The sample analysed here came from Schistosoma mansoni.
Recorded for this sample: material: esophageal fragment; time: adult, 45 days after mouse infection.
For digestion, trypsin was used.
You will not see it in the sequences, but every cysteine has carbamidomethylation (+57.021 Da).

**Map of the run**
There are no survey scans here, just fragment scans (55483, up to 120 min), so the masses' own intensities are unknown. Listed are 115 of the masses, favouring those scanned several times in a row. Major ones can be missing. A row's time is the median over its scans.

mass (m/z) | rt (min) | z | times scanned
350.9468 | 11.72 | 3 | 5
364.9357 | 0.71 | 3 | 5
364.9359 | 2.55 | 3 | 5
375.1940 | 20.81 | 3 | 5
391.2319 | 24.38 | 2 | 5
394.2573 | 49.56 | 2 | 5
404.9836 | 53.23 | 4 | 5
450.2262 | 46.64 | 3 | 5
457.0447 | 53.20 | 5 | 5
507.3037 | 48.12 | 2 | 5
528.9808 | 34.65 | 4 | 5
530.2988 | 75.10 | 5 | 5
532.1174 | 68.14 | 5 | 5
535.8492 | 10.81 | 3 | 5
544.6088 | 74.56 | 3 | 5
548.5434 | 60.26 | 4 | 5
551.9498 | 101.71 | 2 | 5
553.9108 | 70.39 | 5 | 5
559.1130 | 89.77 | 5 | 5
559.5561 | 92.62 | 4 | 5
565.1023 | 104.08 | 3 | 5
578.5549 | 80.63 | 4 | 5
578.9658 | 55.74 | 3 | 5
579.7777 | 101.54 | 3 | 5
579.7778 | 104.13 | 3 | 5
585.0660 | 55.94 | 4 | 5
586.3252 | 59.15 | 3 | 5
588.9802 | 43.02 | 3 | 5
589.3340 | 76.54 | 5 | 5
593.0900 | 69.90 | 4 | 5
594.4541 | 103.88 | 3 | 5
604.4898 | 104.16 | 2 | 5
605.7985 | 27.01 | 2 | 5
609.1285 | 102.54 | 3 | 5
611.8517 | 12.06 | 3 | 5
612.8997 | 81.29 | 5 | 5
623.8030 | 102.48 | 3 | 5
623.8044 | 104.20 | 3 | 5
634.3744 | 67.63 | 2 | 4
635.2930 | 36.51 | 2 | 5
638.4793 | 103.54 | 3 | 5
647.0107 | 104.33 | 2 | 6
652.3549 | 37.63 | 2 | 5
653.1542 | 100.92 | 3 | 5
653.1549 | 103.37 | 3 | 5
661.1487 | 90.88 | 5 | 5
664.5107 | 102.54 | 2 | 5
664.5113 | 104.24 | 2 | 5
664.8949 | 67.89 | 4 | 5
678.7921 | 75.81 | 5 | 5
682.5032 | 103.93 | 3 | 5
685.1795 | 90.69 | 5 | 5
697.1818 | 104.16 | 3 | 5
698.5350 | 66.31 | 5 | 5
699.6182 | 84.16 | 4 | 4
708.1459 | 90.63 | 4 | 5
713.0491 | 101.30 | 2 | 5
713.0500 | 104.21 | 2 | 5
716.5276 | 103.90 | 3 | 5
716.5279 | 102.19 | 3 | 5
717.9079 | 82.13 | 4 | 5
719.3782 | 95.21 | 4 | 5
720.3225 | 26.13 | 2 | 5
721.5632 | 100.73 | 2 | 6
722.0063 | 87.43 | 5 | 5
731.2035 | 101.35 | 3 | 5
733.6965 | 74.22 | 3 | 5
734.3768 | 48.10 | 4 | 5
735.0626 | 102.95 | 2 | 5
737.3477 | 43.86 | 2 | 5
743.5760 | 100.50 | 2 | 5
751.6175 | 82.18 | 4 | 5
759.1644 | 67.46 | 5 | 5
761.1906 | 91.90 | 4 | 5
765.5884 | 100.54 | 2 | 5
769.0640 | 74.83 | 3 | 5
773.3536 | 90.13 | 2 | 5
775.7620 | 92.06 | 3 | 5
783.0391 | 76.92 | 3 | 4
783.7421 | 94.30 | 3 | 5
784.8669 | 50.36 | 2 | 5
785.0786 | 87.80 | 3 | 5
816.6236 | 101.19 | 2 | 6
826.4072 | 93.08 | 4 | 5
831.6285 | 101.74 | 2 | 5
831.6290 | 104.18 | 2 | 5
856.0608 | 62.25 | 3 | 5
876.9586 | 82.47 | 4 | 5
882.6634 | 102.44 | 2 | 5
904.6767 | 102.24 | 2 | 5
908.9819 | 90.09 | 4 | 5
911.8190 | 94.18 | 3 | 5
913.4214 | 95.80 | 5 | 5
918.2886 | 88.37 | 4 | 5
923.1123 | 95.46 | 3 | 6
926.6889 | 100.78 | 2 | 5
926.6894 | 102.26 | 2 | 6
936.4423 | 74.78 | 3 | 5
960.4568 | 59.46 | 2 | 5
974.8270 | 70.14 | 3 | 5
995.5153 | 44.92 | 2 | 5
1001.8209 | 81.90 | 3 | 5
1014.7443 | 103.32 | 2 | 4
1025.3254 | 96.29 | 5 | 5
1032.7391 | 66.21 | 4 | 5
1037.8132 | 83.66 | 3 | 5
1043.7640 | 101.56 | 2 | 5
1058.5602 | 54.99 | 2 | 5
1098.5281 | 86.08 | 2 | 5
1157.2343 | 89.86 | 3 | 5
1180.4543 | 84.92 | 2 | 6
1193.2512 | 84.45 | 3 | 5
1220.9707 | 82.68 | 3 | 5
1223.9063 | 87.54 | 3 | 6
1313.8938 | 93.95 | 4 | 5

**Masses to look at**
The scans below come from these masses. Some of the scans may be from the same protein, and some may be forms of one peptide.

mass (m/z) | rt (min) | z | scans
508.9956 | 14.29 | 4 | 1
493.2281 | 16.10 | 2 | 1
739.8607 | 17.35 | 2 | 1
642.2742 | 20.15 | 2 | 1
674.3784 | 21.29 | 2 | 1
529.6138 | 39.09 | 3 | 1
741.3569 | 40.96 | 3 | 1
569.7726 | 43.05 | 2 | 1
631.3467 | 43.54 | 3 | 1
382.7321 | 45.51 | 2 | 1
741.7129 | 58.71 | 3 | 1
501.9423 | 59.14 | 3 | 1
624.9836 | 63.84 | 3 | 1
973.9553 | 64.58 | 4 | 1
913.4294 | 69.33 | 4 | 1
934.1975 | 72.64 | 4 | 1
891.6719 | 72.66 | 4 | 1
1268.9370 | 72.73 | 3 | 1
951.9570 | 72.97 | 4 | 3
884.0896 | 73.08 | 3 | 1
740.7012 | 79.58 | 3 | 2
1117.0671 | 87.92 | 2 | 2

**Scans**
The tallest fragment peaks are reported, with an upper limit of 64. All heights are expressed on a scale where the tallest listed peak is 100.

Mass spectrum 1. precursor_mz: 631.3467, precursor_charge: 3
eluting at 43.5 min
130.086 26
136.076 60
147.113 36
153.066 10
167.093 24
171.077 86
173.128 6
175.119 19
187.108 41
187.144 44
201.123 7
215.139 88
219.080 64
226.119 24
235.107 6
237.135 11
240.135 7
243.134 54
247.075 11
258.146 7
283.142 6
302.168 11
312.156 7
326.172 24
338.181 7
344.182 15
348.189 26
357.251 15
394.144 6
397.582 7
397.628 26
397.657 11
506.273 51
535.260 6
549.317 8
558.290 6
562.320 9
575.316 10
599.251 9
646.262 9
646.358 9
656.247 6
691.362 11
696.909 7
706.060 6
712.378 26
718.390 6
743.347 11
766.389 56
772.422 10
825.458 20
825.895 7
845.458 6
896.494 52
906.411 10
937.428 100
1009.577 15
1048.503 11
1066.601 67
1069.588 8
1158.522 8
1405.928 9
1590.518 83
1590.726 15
Fragment assignments: 147.113 y1+ | 348.189 y3+ | 575.316 y5+ | 712.378 y6+ | 825.458 y7+ | 896.494 y8+ | 1009.577 y9+ | 1066.601 y10+ | 646.358 y12++ | 718.390 y14++ | 243.134 b2+ | 344.182 b3+ | 130.086 y1-NH3+ | 558.290 y5-NH3+ | 326.172 b3-H2O+ | 215.139 a2+ | 240.135 LSG-H2O internal | 258.146 LSG internal | 283.142 GPQ internal
Match: LETLSGPQGLALHQVSNK (0.99)

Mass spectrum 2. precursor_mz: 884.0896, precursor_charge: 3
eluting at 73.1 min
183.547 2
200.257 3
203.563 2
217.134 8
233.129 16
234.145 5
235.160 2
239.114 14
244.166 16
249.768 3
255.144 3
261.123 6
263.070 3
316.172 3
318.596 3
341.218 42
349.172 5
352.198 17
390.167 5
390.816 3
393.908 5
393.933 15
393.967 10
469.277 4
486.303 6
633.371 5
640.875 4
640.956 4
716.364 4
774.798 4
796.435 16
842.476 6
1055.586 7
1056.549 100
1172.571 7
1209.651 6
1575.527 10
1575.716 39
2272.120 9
Fragment assignments: 486.303 y4+ | 633.371 y5+ | 796.435 y6+ | 1056.549 y8+ | 469.277 y4-NH3+ | 217.134 a2+ | 390.167 PYE internal
Match: FPYELTYAHDELDPYYFPTLR (0.60); none of these (0.40)

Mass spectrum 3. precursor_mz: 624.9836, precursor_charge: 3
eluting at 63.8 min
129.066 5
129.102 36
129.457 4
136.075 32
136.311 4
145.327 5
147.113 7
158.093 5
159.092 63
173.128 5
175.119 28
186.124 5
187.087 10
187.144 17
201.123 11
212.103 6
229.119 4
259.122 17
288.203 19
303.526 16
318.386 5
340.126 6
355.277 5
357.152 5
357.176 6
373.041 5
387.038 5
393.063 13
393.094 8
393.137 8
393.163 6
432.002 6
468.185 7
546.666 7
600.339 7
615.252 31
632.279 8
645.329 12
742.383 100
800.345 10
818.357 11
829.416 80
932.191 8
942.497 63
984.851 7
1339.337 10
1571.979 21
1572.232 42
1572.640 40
Fragment assignments: 175.119 y1+ | 288.203 y2+ | 645.329 y5+ | 742.383 y6+ | 829.416 y7+ | 942.497 y8+ | 357.152 b4+ | 632.279 b6+ | 818.357 b7+ | 340.126 b4-NH3+ | 468.185 b5-NH3+ | 615.252 b6-NH3+ | 800.345 b7-H2O+ | 158.093 a2+ | 173.128 LS-CO internal | 201.123 LS internal | 212.103 PN internal | 357.176 NEI internal | 159.092 immonium W
Match: QGGNQFWLLSPNNEIR (0.99)

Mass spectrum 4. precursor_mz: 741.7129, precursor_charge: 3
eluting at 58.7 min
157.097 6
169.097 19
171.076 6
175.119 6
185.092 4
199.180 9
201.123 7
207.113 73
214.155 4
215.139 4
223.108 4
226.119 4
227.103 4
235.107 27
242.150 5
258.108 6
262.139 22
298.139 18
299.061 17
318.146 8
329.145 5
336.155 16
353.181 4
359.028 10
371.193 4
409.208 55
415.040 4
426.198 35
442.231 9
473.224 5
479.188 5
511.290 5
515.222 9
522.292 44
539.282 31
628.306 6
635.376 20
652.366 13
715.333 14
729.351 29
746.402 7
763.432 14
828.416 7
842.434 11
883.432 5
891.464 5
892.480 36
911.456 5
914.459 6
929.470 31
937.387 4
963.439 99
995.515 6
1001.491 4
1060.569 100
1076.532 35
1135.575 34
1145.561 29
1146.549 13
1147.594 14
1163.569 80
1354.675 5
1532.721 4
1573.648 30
Fragment assignments: 262.139 y2+ | 409.208 y3+ | 522.292 y4+ | 635.376 y5+ | 763.432 y6+ | 892.480 y7+ | 1060.569 y9+ | 1147.594 y10+ | 235.107 b2+ | 336.155 b3+ | 1076.532 b9+ | 1163.569 b10+ | 746.402 y6-NH3+ | 318.146 b3-H2O+ | 473.224 b8-H2O++ | 1145.561 b10-H2O+ | 1146.549 b10-NH3+ | 207.113 a2+ | 1135.575 a10+ | 157.097 SP-CO internal | 169.097 PA internal | 185.092 SP internal | 201.123 LS internal | 214.155 QI-CO internal | 215.139 TI internal | 242.150 QI internal | 258.108 EQ internal | 298.139 PAE internal | 329.145 AEQ internal | 353.181 EQI-H2O internal | 371.193 EQI internal | 426.198 PAEQ internal | 442.231 AEQI internal | 515.222 NRED internal | 539.282 PAEQI internal | 652.366 PAEQII internal
Match: AYTINREDLSPAEQIIFDK (0.99)

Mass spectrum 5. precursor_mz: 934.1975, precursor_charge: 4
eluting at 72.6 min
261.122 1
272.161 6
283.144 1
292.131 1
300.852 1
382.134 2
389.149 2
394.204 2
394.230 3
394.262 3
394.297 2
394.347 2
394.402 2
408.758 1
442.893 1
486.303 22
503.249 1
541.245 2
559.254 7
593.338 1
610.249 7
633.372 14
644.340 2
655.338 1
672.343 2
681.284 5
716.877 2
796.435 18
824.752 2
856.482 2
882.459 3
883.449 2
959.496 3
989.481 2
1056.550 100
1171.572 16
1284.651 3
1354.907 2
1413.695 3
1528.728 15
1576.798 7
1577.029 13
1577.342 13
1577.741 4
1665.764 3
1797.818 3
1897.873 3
Fragment assignments: 486.303 y4+ | 633.372 y5+ | 796.435 y6+ | 959.496 y7+ | 1056.550 y8+ | 1171.572 y9+ | 1284.651 y10+ | 1413.695 y11+ | 1528.728 y12+ | 1665.764 y13+ | 272.161 b3+ | 261.122 PY internal | 382.134 HDE internal | 503.249 PYEL internal
Match: VATPESDIDRFPYELTYAHDELDPYYFPTLR (0.90)

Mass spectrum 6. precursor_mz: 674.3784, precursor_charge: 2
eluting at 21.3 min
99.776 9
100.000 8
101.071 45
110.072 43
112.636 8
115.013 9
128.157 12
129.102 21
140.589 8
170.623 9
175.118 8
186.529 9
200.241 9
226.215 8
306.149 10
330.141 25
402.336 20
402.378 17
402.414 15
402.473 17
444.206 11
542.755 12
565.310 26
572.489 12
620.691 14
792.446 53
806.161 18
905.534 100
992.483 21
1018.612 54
Fragment assignments: 565.310 y5+ | 792.446 y7+ | 905.534 y8+ | 1018.612 y9+ | 330.141 b3+ | 129.102 y1-H2O+ | 101.071 immonium Q | 110.072 immonium H
Match: SNQILARPPSHK (0.90)

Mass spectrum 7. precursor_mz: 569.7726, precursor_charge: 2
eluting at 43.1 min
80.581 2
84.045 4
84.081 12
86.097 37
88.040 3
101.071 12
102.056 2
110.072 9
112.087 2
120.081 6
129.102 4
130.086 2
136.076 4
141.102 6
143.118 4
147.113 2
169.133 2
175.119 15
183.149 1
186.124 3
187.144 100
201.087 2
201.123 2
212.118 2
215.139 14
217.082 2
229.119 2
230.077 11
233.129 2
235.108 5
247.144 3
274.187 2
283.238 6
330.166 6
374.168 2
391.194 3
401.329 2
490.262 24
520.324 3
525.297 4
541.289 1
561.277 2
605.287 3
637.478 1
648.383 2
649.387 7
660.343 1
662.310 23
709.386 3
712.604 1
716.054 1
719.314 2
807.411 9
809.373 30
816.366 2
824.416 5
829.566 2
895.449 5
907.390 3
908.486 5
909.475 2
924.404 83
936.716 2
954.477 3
Fragment assignments: 175.119 y1+ | 391.194 y3+ | 490.262 y4+ | 605.287 y5+ | 662.310 y6+ | 809.373 y7+ | 924.404 y8+ | 215.139 b2+ | 330.166 b3+ | 374.168 y3-NH3+ | 187.144 a2+ | 201.123 ID-CO internal | 217.082 SE internal | 229.119 ID internal | 84.045 immonium E-H2O | 86.097 immonium L/I | 88.040 immonium D | 102.056 immonium E | 112.087 immonium R-NH3 | 120.081 immonium F
Match: TIDFGDVSER (0.99)

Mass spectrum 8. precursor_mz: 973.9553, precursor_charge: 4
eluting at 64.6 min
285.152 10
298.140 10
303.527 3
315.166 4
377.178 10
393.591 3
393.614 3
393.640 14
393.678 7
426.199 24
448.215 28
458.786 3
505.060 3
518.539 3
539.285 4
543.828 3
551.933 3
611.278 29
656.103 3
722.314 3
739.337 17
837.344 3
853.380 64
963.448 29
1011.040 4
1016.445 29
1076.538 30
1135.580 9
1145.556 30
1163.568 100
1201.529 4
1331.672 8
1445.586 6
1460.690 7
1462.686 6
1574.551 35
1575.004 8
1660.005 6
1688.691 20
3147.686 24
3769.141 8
Fragment assignments: 377.178 y3+ | 448.215 y4+ | 611.278 y5+ | 739.337 y6+ | 853.380 y7+ | 1016.445 y8+ | 1201.529 y10+ | 1445.586 y12+ | 1688.691 y14+ | 963.448 b8+ | 1076.538 b9+ | 1163.568 b10+ | 1460.690 b13+ | 722.314 y6-NH3+ | 1145.556 b10-H2O+ | 1135.580 a10+ | 298.140 PAE internal | 426.199 PAEQ internal | 539.285 PAEQI internal
Match: AYTINREDLSPAEQIIFDKGWEDNAYNQYASDR (0.90)

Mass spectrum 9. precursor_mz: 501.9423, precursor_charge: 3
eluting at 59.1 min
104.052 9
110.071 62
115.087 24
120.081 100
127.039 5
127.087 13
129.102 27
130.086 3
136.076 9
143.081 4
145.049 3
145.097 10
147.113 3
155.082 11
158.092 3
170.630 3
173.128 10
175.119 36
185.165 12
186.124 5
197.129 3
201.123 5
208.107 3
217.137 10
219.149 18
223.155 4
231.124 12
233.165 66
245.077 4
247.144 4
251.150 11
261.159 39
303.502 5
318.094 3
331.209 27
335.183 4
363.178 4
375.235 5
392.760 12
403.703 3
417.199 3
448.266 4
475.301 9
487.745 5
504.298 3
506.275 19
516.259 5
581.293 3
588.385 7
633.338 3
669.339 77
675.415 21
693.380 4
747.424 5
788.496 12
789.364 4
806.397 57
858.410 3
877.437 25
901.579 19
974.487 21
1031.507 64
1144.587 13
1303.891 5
Fragment assignments: 175.119 y1+ | 375.235 y3+ | 506.275 y4+ | 669.339 y5+ | 806.397 y6+ | 403.703 y6++ | 877.437 y7+ | 974.487 y8+ | 487.745 y8++ | 1031.507 y9+ | 516.259 y9++ | 1144.587 y10+ | 261.159 b2+ | 158.092 y1-NH3+ | 789.364 y6-NH3+ | 233.165 a2+ | 127.087 GP-CO internal | 155.082 GP internal | 173.128 SL-CO internal | 201.123 SL internal | 219.149 FV-CO internal | 247.144 FV internal | 363.178 GPAH internal | 104.052 immonium M | 110.071 immonium H | 120.081 immonium F | 136.076 immonium Y
Match: IFVLGPAHYMSLR (0.99)

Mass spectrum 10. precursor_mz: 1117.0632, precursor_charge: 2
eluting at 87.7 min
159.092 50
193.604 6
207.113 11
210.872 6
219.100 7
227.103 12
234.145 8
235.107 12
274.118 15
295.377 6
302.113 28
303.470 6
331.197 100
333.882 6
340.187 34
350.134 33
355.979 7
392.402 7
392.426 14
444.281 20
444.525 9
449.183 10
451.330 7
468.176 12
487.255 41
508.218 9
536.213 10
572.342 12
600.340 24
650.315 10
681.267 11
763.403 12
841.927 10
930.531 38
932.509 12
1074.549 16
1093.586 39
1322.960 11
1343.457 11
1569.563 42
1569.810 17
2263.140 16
Fragment assignments: 234.145 y2+ | 331.197 y3+ | 444.281 y4+ | 930.531 y8+ | 1093.586 y9+ | 235.107 b2+ | 350.134 b3+ | 536.213 b4+ | 681.267 b5-H2O+ | 207.113 a2+ | 508.218 a4+ | 227.103 PE internal | 274.118 DW-CO internal | 302.113 DW internal | 340.187 PEL internal | 449.183 FDW internal | 487.255 PELF internal | 600.340 PELFI internal | 159.092 immonium W
Match: SFDWYLTNIYPELFIPSK (0.90)

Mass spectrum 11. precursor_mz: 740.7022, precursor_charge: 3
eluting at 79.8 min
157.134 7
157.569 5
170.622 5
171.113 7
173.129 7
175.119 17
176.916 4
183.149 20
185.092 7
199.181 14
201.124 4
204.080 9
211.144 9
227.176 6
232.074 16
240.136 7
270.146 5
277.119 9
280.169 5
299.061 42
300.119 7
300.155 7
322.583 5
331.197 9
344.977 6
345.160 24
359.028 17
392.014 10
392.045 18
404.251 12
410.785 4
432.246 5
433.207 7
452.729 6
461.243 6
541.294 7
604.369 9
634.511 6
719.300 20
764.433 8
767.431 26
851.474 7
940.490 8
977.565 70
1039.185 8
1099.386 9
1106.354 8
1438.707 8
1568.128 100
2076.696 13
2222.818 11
Fragment assignments: 404.251 y4+ | 604.369 y6+ | 767.431 y7+ | 977.565 y9+ | 232.074 b2+ | 345.160 b3+ | 719.300 b7+ | 432.246 y8-NH3++ | 204.080 a2+ | 461.243 PLYS internal
Match: CALSTADFFETPLYSLSIGK (0.90)

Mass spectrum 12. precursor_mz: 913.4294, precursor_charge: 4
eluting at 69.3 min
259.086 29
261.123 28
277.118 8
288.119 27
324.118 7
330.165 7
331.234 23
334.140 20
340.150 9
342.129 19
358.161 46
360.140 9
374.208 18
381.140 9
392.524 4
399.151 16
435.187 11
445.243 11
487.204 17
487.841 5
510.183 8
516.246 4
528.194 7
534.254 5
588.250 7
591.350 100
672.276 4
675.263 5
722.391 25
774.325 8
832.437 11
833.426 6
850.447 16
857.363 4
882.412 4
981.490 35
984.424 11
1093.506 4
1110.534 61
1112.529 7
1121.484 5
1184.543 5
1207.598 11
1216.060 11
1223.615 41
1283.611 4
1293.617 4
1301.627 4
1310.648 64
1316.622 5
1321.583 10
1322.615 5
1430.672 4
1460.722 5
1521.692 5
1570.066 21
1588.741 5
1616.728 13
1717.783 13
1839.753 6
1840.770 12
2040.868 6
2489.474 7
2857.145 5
Fragment assignments: 331.234 y3+ | 591.350 y5+ | 722.391 y6+ | 850.447 y7+ | 981.490 y8+ | 1110.534 y9+ | 1223.615 y10+ | 1310.648 y11+ | 1216.060 y20++ | 358.161 b3+ | 487.204 b4+ | 588.250 b5+ | 833.426 y7-NH3+ | 1093.506 y9-NH3+ | 1293.617 y11-NH3+ | 1430.672 y12-NH3+ | 340.150 b3-H2O+ | 330.165 a3+ | 261.123 PY internal | 277.118 EF internal | 288.119 ETG internal | 334.140 GEF internal | 342.129 EET-H2O internal | 360.140 EET internal | 374.208 PYI internal | 435.187 TGEF internal | 445.243 PYIA internal
Match: DLEETGEFVSLPLDRDEEEHSIEMQMPYIAK (0.90)

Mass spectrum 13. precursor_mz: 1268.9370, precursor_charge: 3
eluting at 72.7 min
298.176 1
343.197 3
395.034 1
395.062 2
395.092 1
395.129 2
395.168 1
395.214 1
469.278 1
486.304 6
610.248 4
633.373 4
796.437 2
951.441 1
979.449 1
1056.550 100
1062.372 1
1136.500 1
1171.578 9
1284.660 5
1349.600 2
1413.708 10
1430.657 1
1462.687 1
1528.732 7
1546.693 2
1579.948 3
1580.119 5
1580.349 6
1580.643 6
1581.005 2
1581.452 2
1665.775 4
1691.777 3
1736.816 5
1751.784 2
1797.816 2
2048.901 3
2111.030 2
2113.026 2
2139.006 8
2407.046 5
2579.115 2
Compared with scan 5, this peptide measures about 71.03 Da heavier. Recurring here: scan 5's y5+, y6+, y8+, y9+, y10+, y11+, y12+ and y13+. Shifted by that mass: that scan's b3+ to 343.197 (b4+ here).
Fragment assignments: 486.304 y4+ | 633.373 y5+ | 796.437 y6+ | 1056.550 y8+ | 1171.578 y9+ | 1284.660 y10+ | 1413.708 y11+ | 1528.732 y12+ | 1665.775 y13+ | 1736.816 y14+ | 343.197 b4+ | 1691.777 b15+ | 469.278 y4-NH3+
Match: AVATPESDIDRFPYELTYAHDELDPYYFPTLR (0.90)

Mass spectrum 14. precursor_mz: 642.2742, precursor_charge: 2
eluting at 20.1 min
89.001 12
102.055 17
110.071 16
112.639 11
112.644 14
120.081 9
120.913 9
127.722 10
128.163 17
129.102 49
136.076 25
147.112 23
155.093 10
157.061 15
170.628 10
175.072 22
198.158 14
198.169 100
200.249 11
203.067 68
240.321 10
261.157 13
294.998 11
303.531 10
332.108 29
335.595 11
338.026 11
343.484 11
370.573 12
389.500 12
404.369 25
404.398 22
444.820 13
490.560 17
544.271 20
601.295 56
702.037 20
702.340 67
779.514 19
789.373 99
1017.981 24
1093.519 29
Fragment assignments: 147.112 y1+ | 261.157 y3+ | 544.271 y6+ | 601.295 y7+ | 702.340 y8+ | 789.373 y9+ | 203.067 b2+ | 332.108 b3+ | 129.102 y1-H2O+ | 175.072 a2+ | 102.055 immonium E | 136.076 immonium Y
Match: SDEYSTGPGEGGK (0.99)

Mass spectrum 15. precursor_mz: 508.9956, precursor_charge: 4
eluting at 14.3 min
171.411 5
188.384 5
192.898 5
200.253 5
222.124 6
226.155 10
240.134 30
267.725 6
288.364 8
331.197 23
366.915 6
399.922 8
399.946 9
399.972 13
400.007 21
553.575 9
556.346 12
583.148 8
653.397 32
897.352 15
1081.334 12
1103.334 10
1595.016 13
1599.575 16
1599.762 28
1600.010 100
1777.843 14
Fragment assignments: no assignments
Match: unassigned

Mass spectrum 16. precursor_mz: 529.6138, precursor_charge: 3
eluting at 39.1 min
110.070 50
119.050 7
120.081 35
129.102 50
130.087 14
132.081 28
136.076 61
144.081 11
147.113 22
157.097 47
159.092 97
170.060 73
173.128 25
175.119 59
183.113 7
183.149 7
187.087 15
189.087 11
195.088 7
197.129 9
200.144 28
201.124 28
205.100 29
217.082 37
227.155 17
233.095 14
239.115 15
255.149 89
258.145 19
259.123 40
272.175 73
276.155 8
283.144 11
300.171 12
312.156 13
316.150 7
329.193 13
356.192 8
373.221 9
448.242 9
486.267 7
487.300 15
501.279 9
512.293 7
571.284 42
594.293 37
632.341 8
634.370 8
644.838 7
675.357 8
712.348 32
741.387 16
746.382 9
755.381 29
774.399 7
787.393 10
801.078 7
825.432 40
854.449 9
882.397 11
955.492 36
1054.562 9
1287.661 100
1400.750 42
Fragment assignments: 175.119 y1+ | 373.221 y3+ | 501.279 y4+ | 329.193 y5++ | 1287.661 y11+ | 1400.750 y12+ | 300.171 b2+ | 356.192 y3-NH3+ | 755.381 y6-NH3+ | 854.449 y7-NH3+ | 955.492 y8-NH3+ | 1054.562 y9-NH3+ | 272.175 a2+ | 316.150 SEV internal | 159.092 immonium W
Match: WLSEVTVDRQPTR (0.99)

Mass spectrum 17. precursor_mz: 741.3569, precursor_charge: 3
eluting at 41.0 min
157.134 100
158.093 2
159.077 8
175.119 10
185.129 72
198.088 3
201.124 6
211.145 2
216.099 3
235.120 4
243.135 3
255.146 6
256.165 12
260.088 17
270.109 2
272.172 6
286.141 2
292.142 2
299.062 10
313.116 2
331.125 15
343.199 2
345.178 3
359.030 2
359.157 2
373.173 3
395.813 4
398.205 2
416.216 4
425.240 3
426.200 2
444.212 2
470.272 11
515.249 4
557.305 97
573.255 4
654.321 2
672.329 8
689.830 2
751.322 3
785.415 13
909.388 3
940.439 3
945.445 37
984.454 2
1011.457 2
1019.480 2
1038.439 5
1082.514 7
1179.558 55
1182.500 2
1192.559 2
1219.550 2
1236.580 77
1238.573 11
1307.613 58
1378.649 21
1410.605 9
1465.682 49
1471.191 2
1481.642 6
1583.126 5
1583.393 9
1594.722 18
Fragment assignments: 175.119 y1+ | 272.172 y2+ | 470.272 y4+ | 557.305 y5+ | 672.329 y6+ | 785.415 y7+ | 945.445 y8+ | 1082.514 y9+ | 1179.558 y10+ | 1236.580 y11+ | 1307.613 y12+ | 654.321 y12++ | 1378.649 y13+ | 689.830 y13++ | 1465.682 y14+ | 1594.722 y15+ | 940.439 y18++ | 1019.480 y20++ | 185.129 b2+ | 256.165 b3+ | 343.199 b4+ | 515.249 b6+ | 158.093 y1-NH3+ | 255.146 y2-NH3+ | 1219.550 y11-NH3+ | 157.134 a2+ | 159.077 AS internal | 198.088 ASG-H2O internal | 216.099 ASG internal | 235.120 PH internal | 243.135 IE internal | 260.088 SGD internal | 286.141 GDI internal | 292.142 GPH internal | 331.125 ASGD internal | 359.157 ESAA internal | 373.173 SGDI internal
Match: ALASGDIESAAGPHCLDSPTPR (0.99)

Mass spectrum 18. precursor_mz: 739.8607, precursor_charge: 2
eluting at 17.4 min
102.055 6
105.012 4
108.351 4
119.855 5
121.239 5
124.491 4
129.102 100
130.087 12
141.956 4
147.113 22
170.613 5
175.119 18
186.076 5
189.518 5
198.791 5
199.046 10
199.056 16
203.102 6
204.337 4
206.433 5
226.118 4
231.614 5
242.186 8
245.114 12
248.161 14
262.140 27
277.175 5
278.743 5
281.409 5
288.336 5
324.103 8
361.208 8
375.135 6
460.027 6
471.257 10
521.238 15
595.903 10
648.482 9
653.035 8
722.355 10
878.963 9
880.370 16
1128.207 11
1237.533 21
Fragment assignments: 147.113 y1+ | 262.140 y2+ | 361.208 y3+ | 521.238 y4+ | 880.370 y7+ | 1237.533 y10+ | 242.186 b2+ | 471.257 b4+ | 129.102 y1-H2O+ | 130.087 y1-NH3+ | 245.114 y2-NH3+ | 375.135 CVD internal | 102.055 immonium E
Match: KLNDKETECVDK (0.99)

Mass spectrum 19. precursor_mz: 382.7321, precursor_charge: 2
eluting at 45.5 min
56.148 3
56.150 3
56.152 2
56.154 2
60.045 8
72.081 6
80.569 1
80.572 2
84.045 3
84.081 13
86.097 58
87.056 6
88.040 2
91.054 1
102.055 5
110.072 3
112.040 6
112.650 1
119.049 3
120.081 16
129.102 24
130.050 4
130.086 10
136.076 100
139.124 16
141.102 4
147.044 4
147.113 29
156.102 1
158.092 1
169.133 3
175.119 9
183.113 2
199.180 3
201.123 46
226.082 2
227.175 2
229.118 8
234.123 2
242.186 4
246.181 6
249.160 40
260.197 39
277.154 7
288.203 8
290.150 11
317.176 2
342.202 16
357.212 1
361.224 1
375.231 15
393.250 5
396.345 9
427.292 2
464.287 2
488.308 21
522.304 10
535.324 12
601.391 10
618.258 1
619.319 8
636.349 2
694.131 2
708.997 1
Fragment assignments: no assignments
Match: unknown

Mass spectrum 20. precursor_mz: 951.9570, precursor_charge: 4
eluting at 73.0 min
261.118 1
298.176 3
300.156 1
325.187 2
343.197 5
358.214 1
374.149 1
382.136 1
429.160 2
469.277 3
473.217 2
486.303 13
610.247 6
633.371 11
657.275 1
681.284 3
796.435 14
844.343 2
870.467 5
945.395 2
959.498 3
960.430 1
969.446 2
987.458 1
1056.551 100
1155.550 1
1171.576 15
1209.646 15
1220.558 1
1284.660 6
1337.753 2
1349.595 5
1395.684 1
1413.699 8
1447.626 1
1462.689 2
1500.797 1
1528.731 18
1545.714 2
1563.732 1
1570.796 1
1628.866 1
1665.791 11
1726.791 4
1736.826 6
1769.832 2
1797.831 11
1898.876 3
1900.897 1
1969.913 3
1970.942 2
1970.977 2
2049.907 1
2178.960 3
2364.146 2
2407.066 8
Same neutral mass as scan 13, in a different charge state and at about the same time. Shared peaks include scan 13's y6+, y8+, y9+, y10+, y11+, y12+, y13+ and y14+.
Fragment assignments: 486.303 y4+ | 633.371 y5+ | 796.435 y6+ | 959.498 y7+ | 1056.551 y8+ | 1171.576 y9+ | 1284.660 y10+ | 1413.699 y11+ | 1528.731 y12+ | 1665.791 y13+ | 1736.826 y14+ | 343.197 b4+ | 469.277 y4-NH3+ | 1395.684 y11-H2O+ | 325.187 b4-H2O+ | 1545.714 b14-NH3+ | 382.136 HDE internal | 429.160 PESD internal | 473.217 TYAH internal | 657.275 PESDID internal
Match: AVATPESDIDRFPYELTYAHDELDPYYFPTLR (0.90)

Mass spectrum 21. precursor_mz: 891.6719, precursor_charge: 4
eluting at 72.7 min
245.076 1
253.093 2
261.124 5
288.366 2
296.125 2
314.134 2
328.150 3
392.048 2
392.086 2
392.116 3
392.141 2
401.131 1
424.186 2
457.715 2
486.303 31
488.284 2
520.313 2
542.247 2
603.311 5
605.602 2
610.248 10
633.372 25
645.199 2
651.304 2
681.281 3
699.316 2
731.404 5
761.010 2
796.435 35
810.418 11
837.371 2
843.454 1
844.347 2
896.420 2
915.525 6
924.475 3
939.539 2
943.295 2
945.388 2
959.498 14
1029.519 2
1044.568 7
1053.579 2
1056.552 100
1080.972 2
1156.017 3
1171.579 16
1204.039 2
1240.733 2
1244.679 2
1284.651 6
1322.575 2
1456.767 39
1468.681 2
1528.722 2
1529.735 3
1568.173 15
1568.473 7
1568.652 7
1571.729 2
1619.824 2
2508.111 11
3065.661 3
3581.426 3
Compared with scan 5, this peptide measures about 170.10 Da lighter. The peaks in common include scan 5's y4+, y5+, y6+, y7+, y8+, y9+, y10+ and y12+.
Fragment assignments: 486.303 y4+ | 633.372 y5+ | 796.435 y6+ | 959.498 y7+ | 1056.552 y8+ | 1171.579 y9+ | 1284.651 y10+ | 1528.722 y12+ | 328.150 b3+ | 457.715 b8++ | 2508.111 b21+ | 245.076 DE internal | 253.093 HD internal | 261.124 PY internal | 296.125 PES-H2O internal | 314.134 PES internal | 424.186 PYY internal | 542.247 PESDI internal | 1529.735 y12+ 13C
Match: TPESDIDRFPYELTYAHDELDPYYFPTLR (0.90)

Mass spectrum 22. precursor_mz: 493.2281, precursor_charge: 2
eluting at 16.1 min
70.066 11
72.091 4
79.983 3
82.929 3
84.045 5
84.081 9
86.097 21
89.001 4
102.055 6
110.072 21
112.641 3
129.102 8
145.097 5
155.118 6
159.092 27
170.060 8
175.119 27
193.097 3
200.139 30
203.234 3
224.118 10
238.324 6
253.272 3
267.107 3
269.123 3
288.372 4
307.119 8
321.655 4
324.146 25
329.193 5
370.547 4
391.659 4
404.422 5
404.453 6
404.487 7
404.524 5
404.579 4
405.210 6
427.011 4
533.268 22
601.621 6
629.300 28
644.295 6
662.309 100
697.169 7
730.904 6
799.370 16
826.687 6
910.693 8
Fragment assignments: 175.119 y1+ | 405.210 y3+ | 533.268 y4+ | 662.309 y5+ | 799.370 y6+ | 324.146 b2+ | 644.295 y5-H2O+ | 267.107 HE internal | 84.045 immonium E-H2O | 102.055 immonium E | 110.072 immonium H | 159.092 immonium W
Match: WHEQTER (0.99)

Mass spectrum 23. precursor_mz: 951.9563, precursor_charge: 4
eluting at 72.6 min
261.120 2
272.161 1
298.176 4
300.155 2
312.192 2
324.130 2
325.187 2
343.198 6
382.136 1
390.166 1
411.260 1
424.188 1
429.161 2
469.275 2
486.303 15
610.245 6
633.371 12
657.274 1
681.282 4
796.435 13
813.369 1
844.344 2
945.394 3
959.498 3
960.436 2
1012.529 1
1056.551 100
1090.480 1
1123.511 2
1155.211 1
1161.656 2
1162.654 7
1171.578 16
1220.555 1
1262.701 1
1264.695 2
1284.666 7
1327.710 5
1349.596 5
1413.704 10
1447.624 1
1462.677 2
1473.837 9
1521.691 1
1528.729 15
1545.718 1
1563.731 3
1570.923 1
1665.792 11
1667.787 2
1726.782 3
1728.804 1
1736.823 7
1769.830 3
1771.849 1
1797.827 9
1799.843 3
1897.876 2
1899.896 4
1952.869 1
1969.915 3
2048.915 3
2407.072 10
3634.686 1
Same precursor as scan 20 and at about the same time. The peaks in common include scan 20's y7+, y8+, y9+, y10+, y11+, y12+, y13+ and y14+.
Fragment assignments: 486.303 y4+ | 633.371 y5+ | 796.435 y6+ | 959.498 y7+ | 1056.551 y8+ | 1171.578 y9+ | 1284.666 y10+ | 1413.704 y11+ | 1528.729 y12+ | 1665.792 y13+ | 1736.823 y14+ | 1899.896 y15+ | 3634.686 y30+ | 343.198 b4+ | 469.275 y4-NH3+ | 325.187 b4-H2O+ | 1545.718 b14-NH3+ | 272.161 VAT internal | 312.192 PTL internal | 324.130 AHD internal | 382.136 HDE internal | 390.166 PYE internal | 424.188 PYY internal | 429.161 PESD internal | 657.274 PESDID internal
Match: AVATPESDIDRFPYELTYAHDELDPYYFPTLR (0.90)

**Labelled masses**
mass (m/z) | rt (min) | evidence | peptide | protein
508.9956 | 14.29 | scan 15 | unknown | -
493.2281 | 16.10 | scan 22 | WHEQTER | Polypeptide N-acetylgalactosaminyltransferase (A0A3Q0KBU6)
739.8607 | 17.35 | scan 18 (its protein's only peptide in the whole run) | KLNDKETECVDK | Mitochondrial import inner membrane translocase subunit (G4VLK9) (rests on one peptide)
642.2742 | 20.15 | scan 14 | SDEYSTGPGEGGK | Polypeptide N-acetylgalactosaminyltransferase (A0A3Q0KBU6)
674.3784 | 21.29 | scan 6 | SNQILARPPSHK | Polypeptide N-acetylgalactosaminyltransferase (A0A3Q0KBU6)
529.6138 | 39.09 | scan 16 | WLSEVTVDRQPTR | Protein MEMO1 (A0A3Q0KTB5)
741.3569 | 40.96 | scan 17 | ALASGDIESAAGPHCLDSPTPR | Polypeptide N-acetylgalactosaminyltransferase (A0A3Q0KBU6)
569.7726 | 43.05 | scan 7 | TIDFGDVSER | Polypeptide N-acetylgalactosaminyltransferase (A0A3Q0KBU6)
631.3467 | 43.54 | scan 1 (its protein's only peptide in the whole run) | LETLSGPQGLALHQVSNK | Tripartite motif-containing protein 2 (A0A5K4F871) (rests on one peptide)
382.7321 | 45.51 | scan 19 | unknown | -
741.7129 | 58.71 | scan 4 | AYTINREDLSPAEQIIFDK | Polypeptide N-acetylgalactosaminyltransferase (A0A3Q0KBU6)
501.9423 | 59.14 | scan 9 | IFVLGPAHYMSLR | Protein MEMO1 (A0A3Q0KTB5)
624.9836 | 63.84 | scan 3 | QGGNQFWLLSPNNEIR | Polypeptide N-acetylgalactosaminyltransferase (A0A3Q0KBU6)
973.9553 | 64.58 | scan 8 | AYTINREDLSPAEQIIFDKGWEDNAYNQYASDR | Polypeptide N-acetylgalactosaminyltransferase (A0A3Q0KBU6)
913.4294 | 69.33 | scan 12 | DLEETGEFVSLPLDRDEEEHSIEMQMPYIAK | Protein MEMO1 (A0A3Q0KTB5)
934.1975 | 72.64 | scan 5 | VATPESDIDRFPYELTYAHDELDPYYFPTLR | Secreted protein (A0A3Q0KV36)
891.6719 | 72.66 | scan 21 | TPESDIDRFPYELTYAHDELDPYYFPTLR | Secreted protein (A0A3Q0KV36)
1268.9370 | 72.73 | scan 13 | AVATPESDIDRFPYELTYAHDELDPYYFPTLR | Secreted protein (A0A3Q0KV36)
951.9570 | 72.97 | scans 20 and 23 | AVATPESDIDRFPYELTYAHDELDPYYFPTLR | Secreted protein (A0A3Q0KV36)
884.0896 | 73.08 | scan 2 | FPYELTYAHDELDPYYFPTLR (uncertain) | Secreted protein (A0A3Q0KV36), if the peptide is right
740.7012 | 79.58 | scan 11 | CALSTADFFETPLYSLSIGK | Protein MEMO1 (A0A3Q0KTB5)
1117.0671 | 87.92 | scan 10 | SFDWYLTNIYPELFIPSK | Polypeptide N-acetylgalactosaminyltransferase (A0A3Q0KBU6)

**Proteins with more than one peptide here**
- Scans 3, 4, 6, 7, 8, 10, 14, 17 and 22: 9 peptides of Polypeptide N-acetylgalactosaminyltransferase (A0A3Q0KBU6). These scans cover residues 57-68, 180-225, 402-408, 523-532, 543-582 and 599-614 of its 697 residues.
- Scans 5, 13, 20, 21 and 23: 3 peptides of Secreted protein (A0A3Q0KV36). These scans cover residues 23-54 of its 74 residues. Scan 2 may belong here too.
- Scans 9, 11, 12 and 16: 4 peptides of Protein MEMO1 (A0A3Q0KTB5). These scans cover residues 29-41, 72-84, 87-106 and 111-141 of its 298 residues.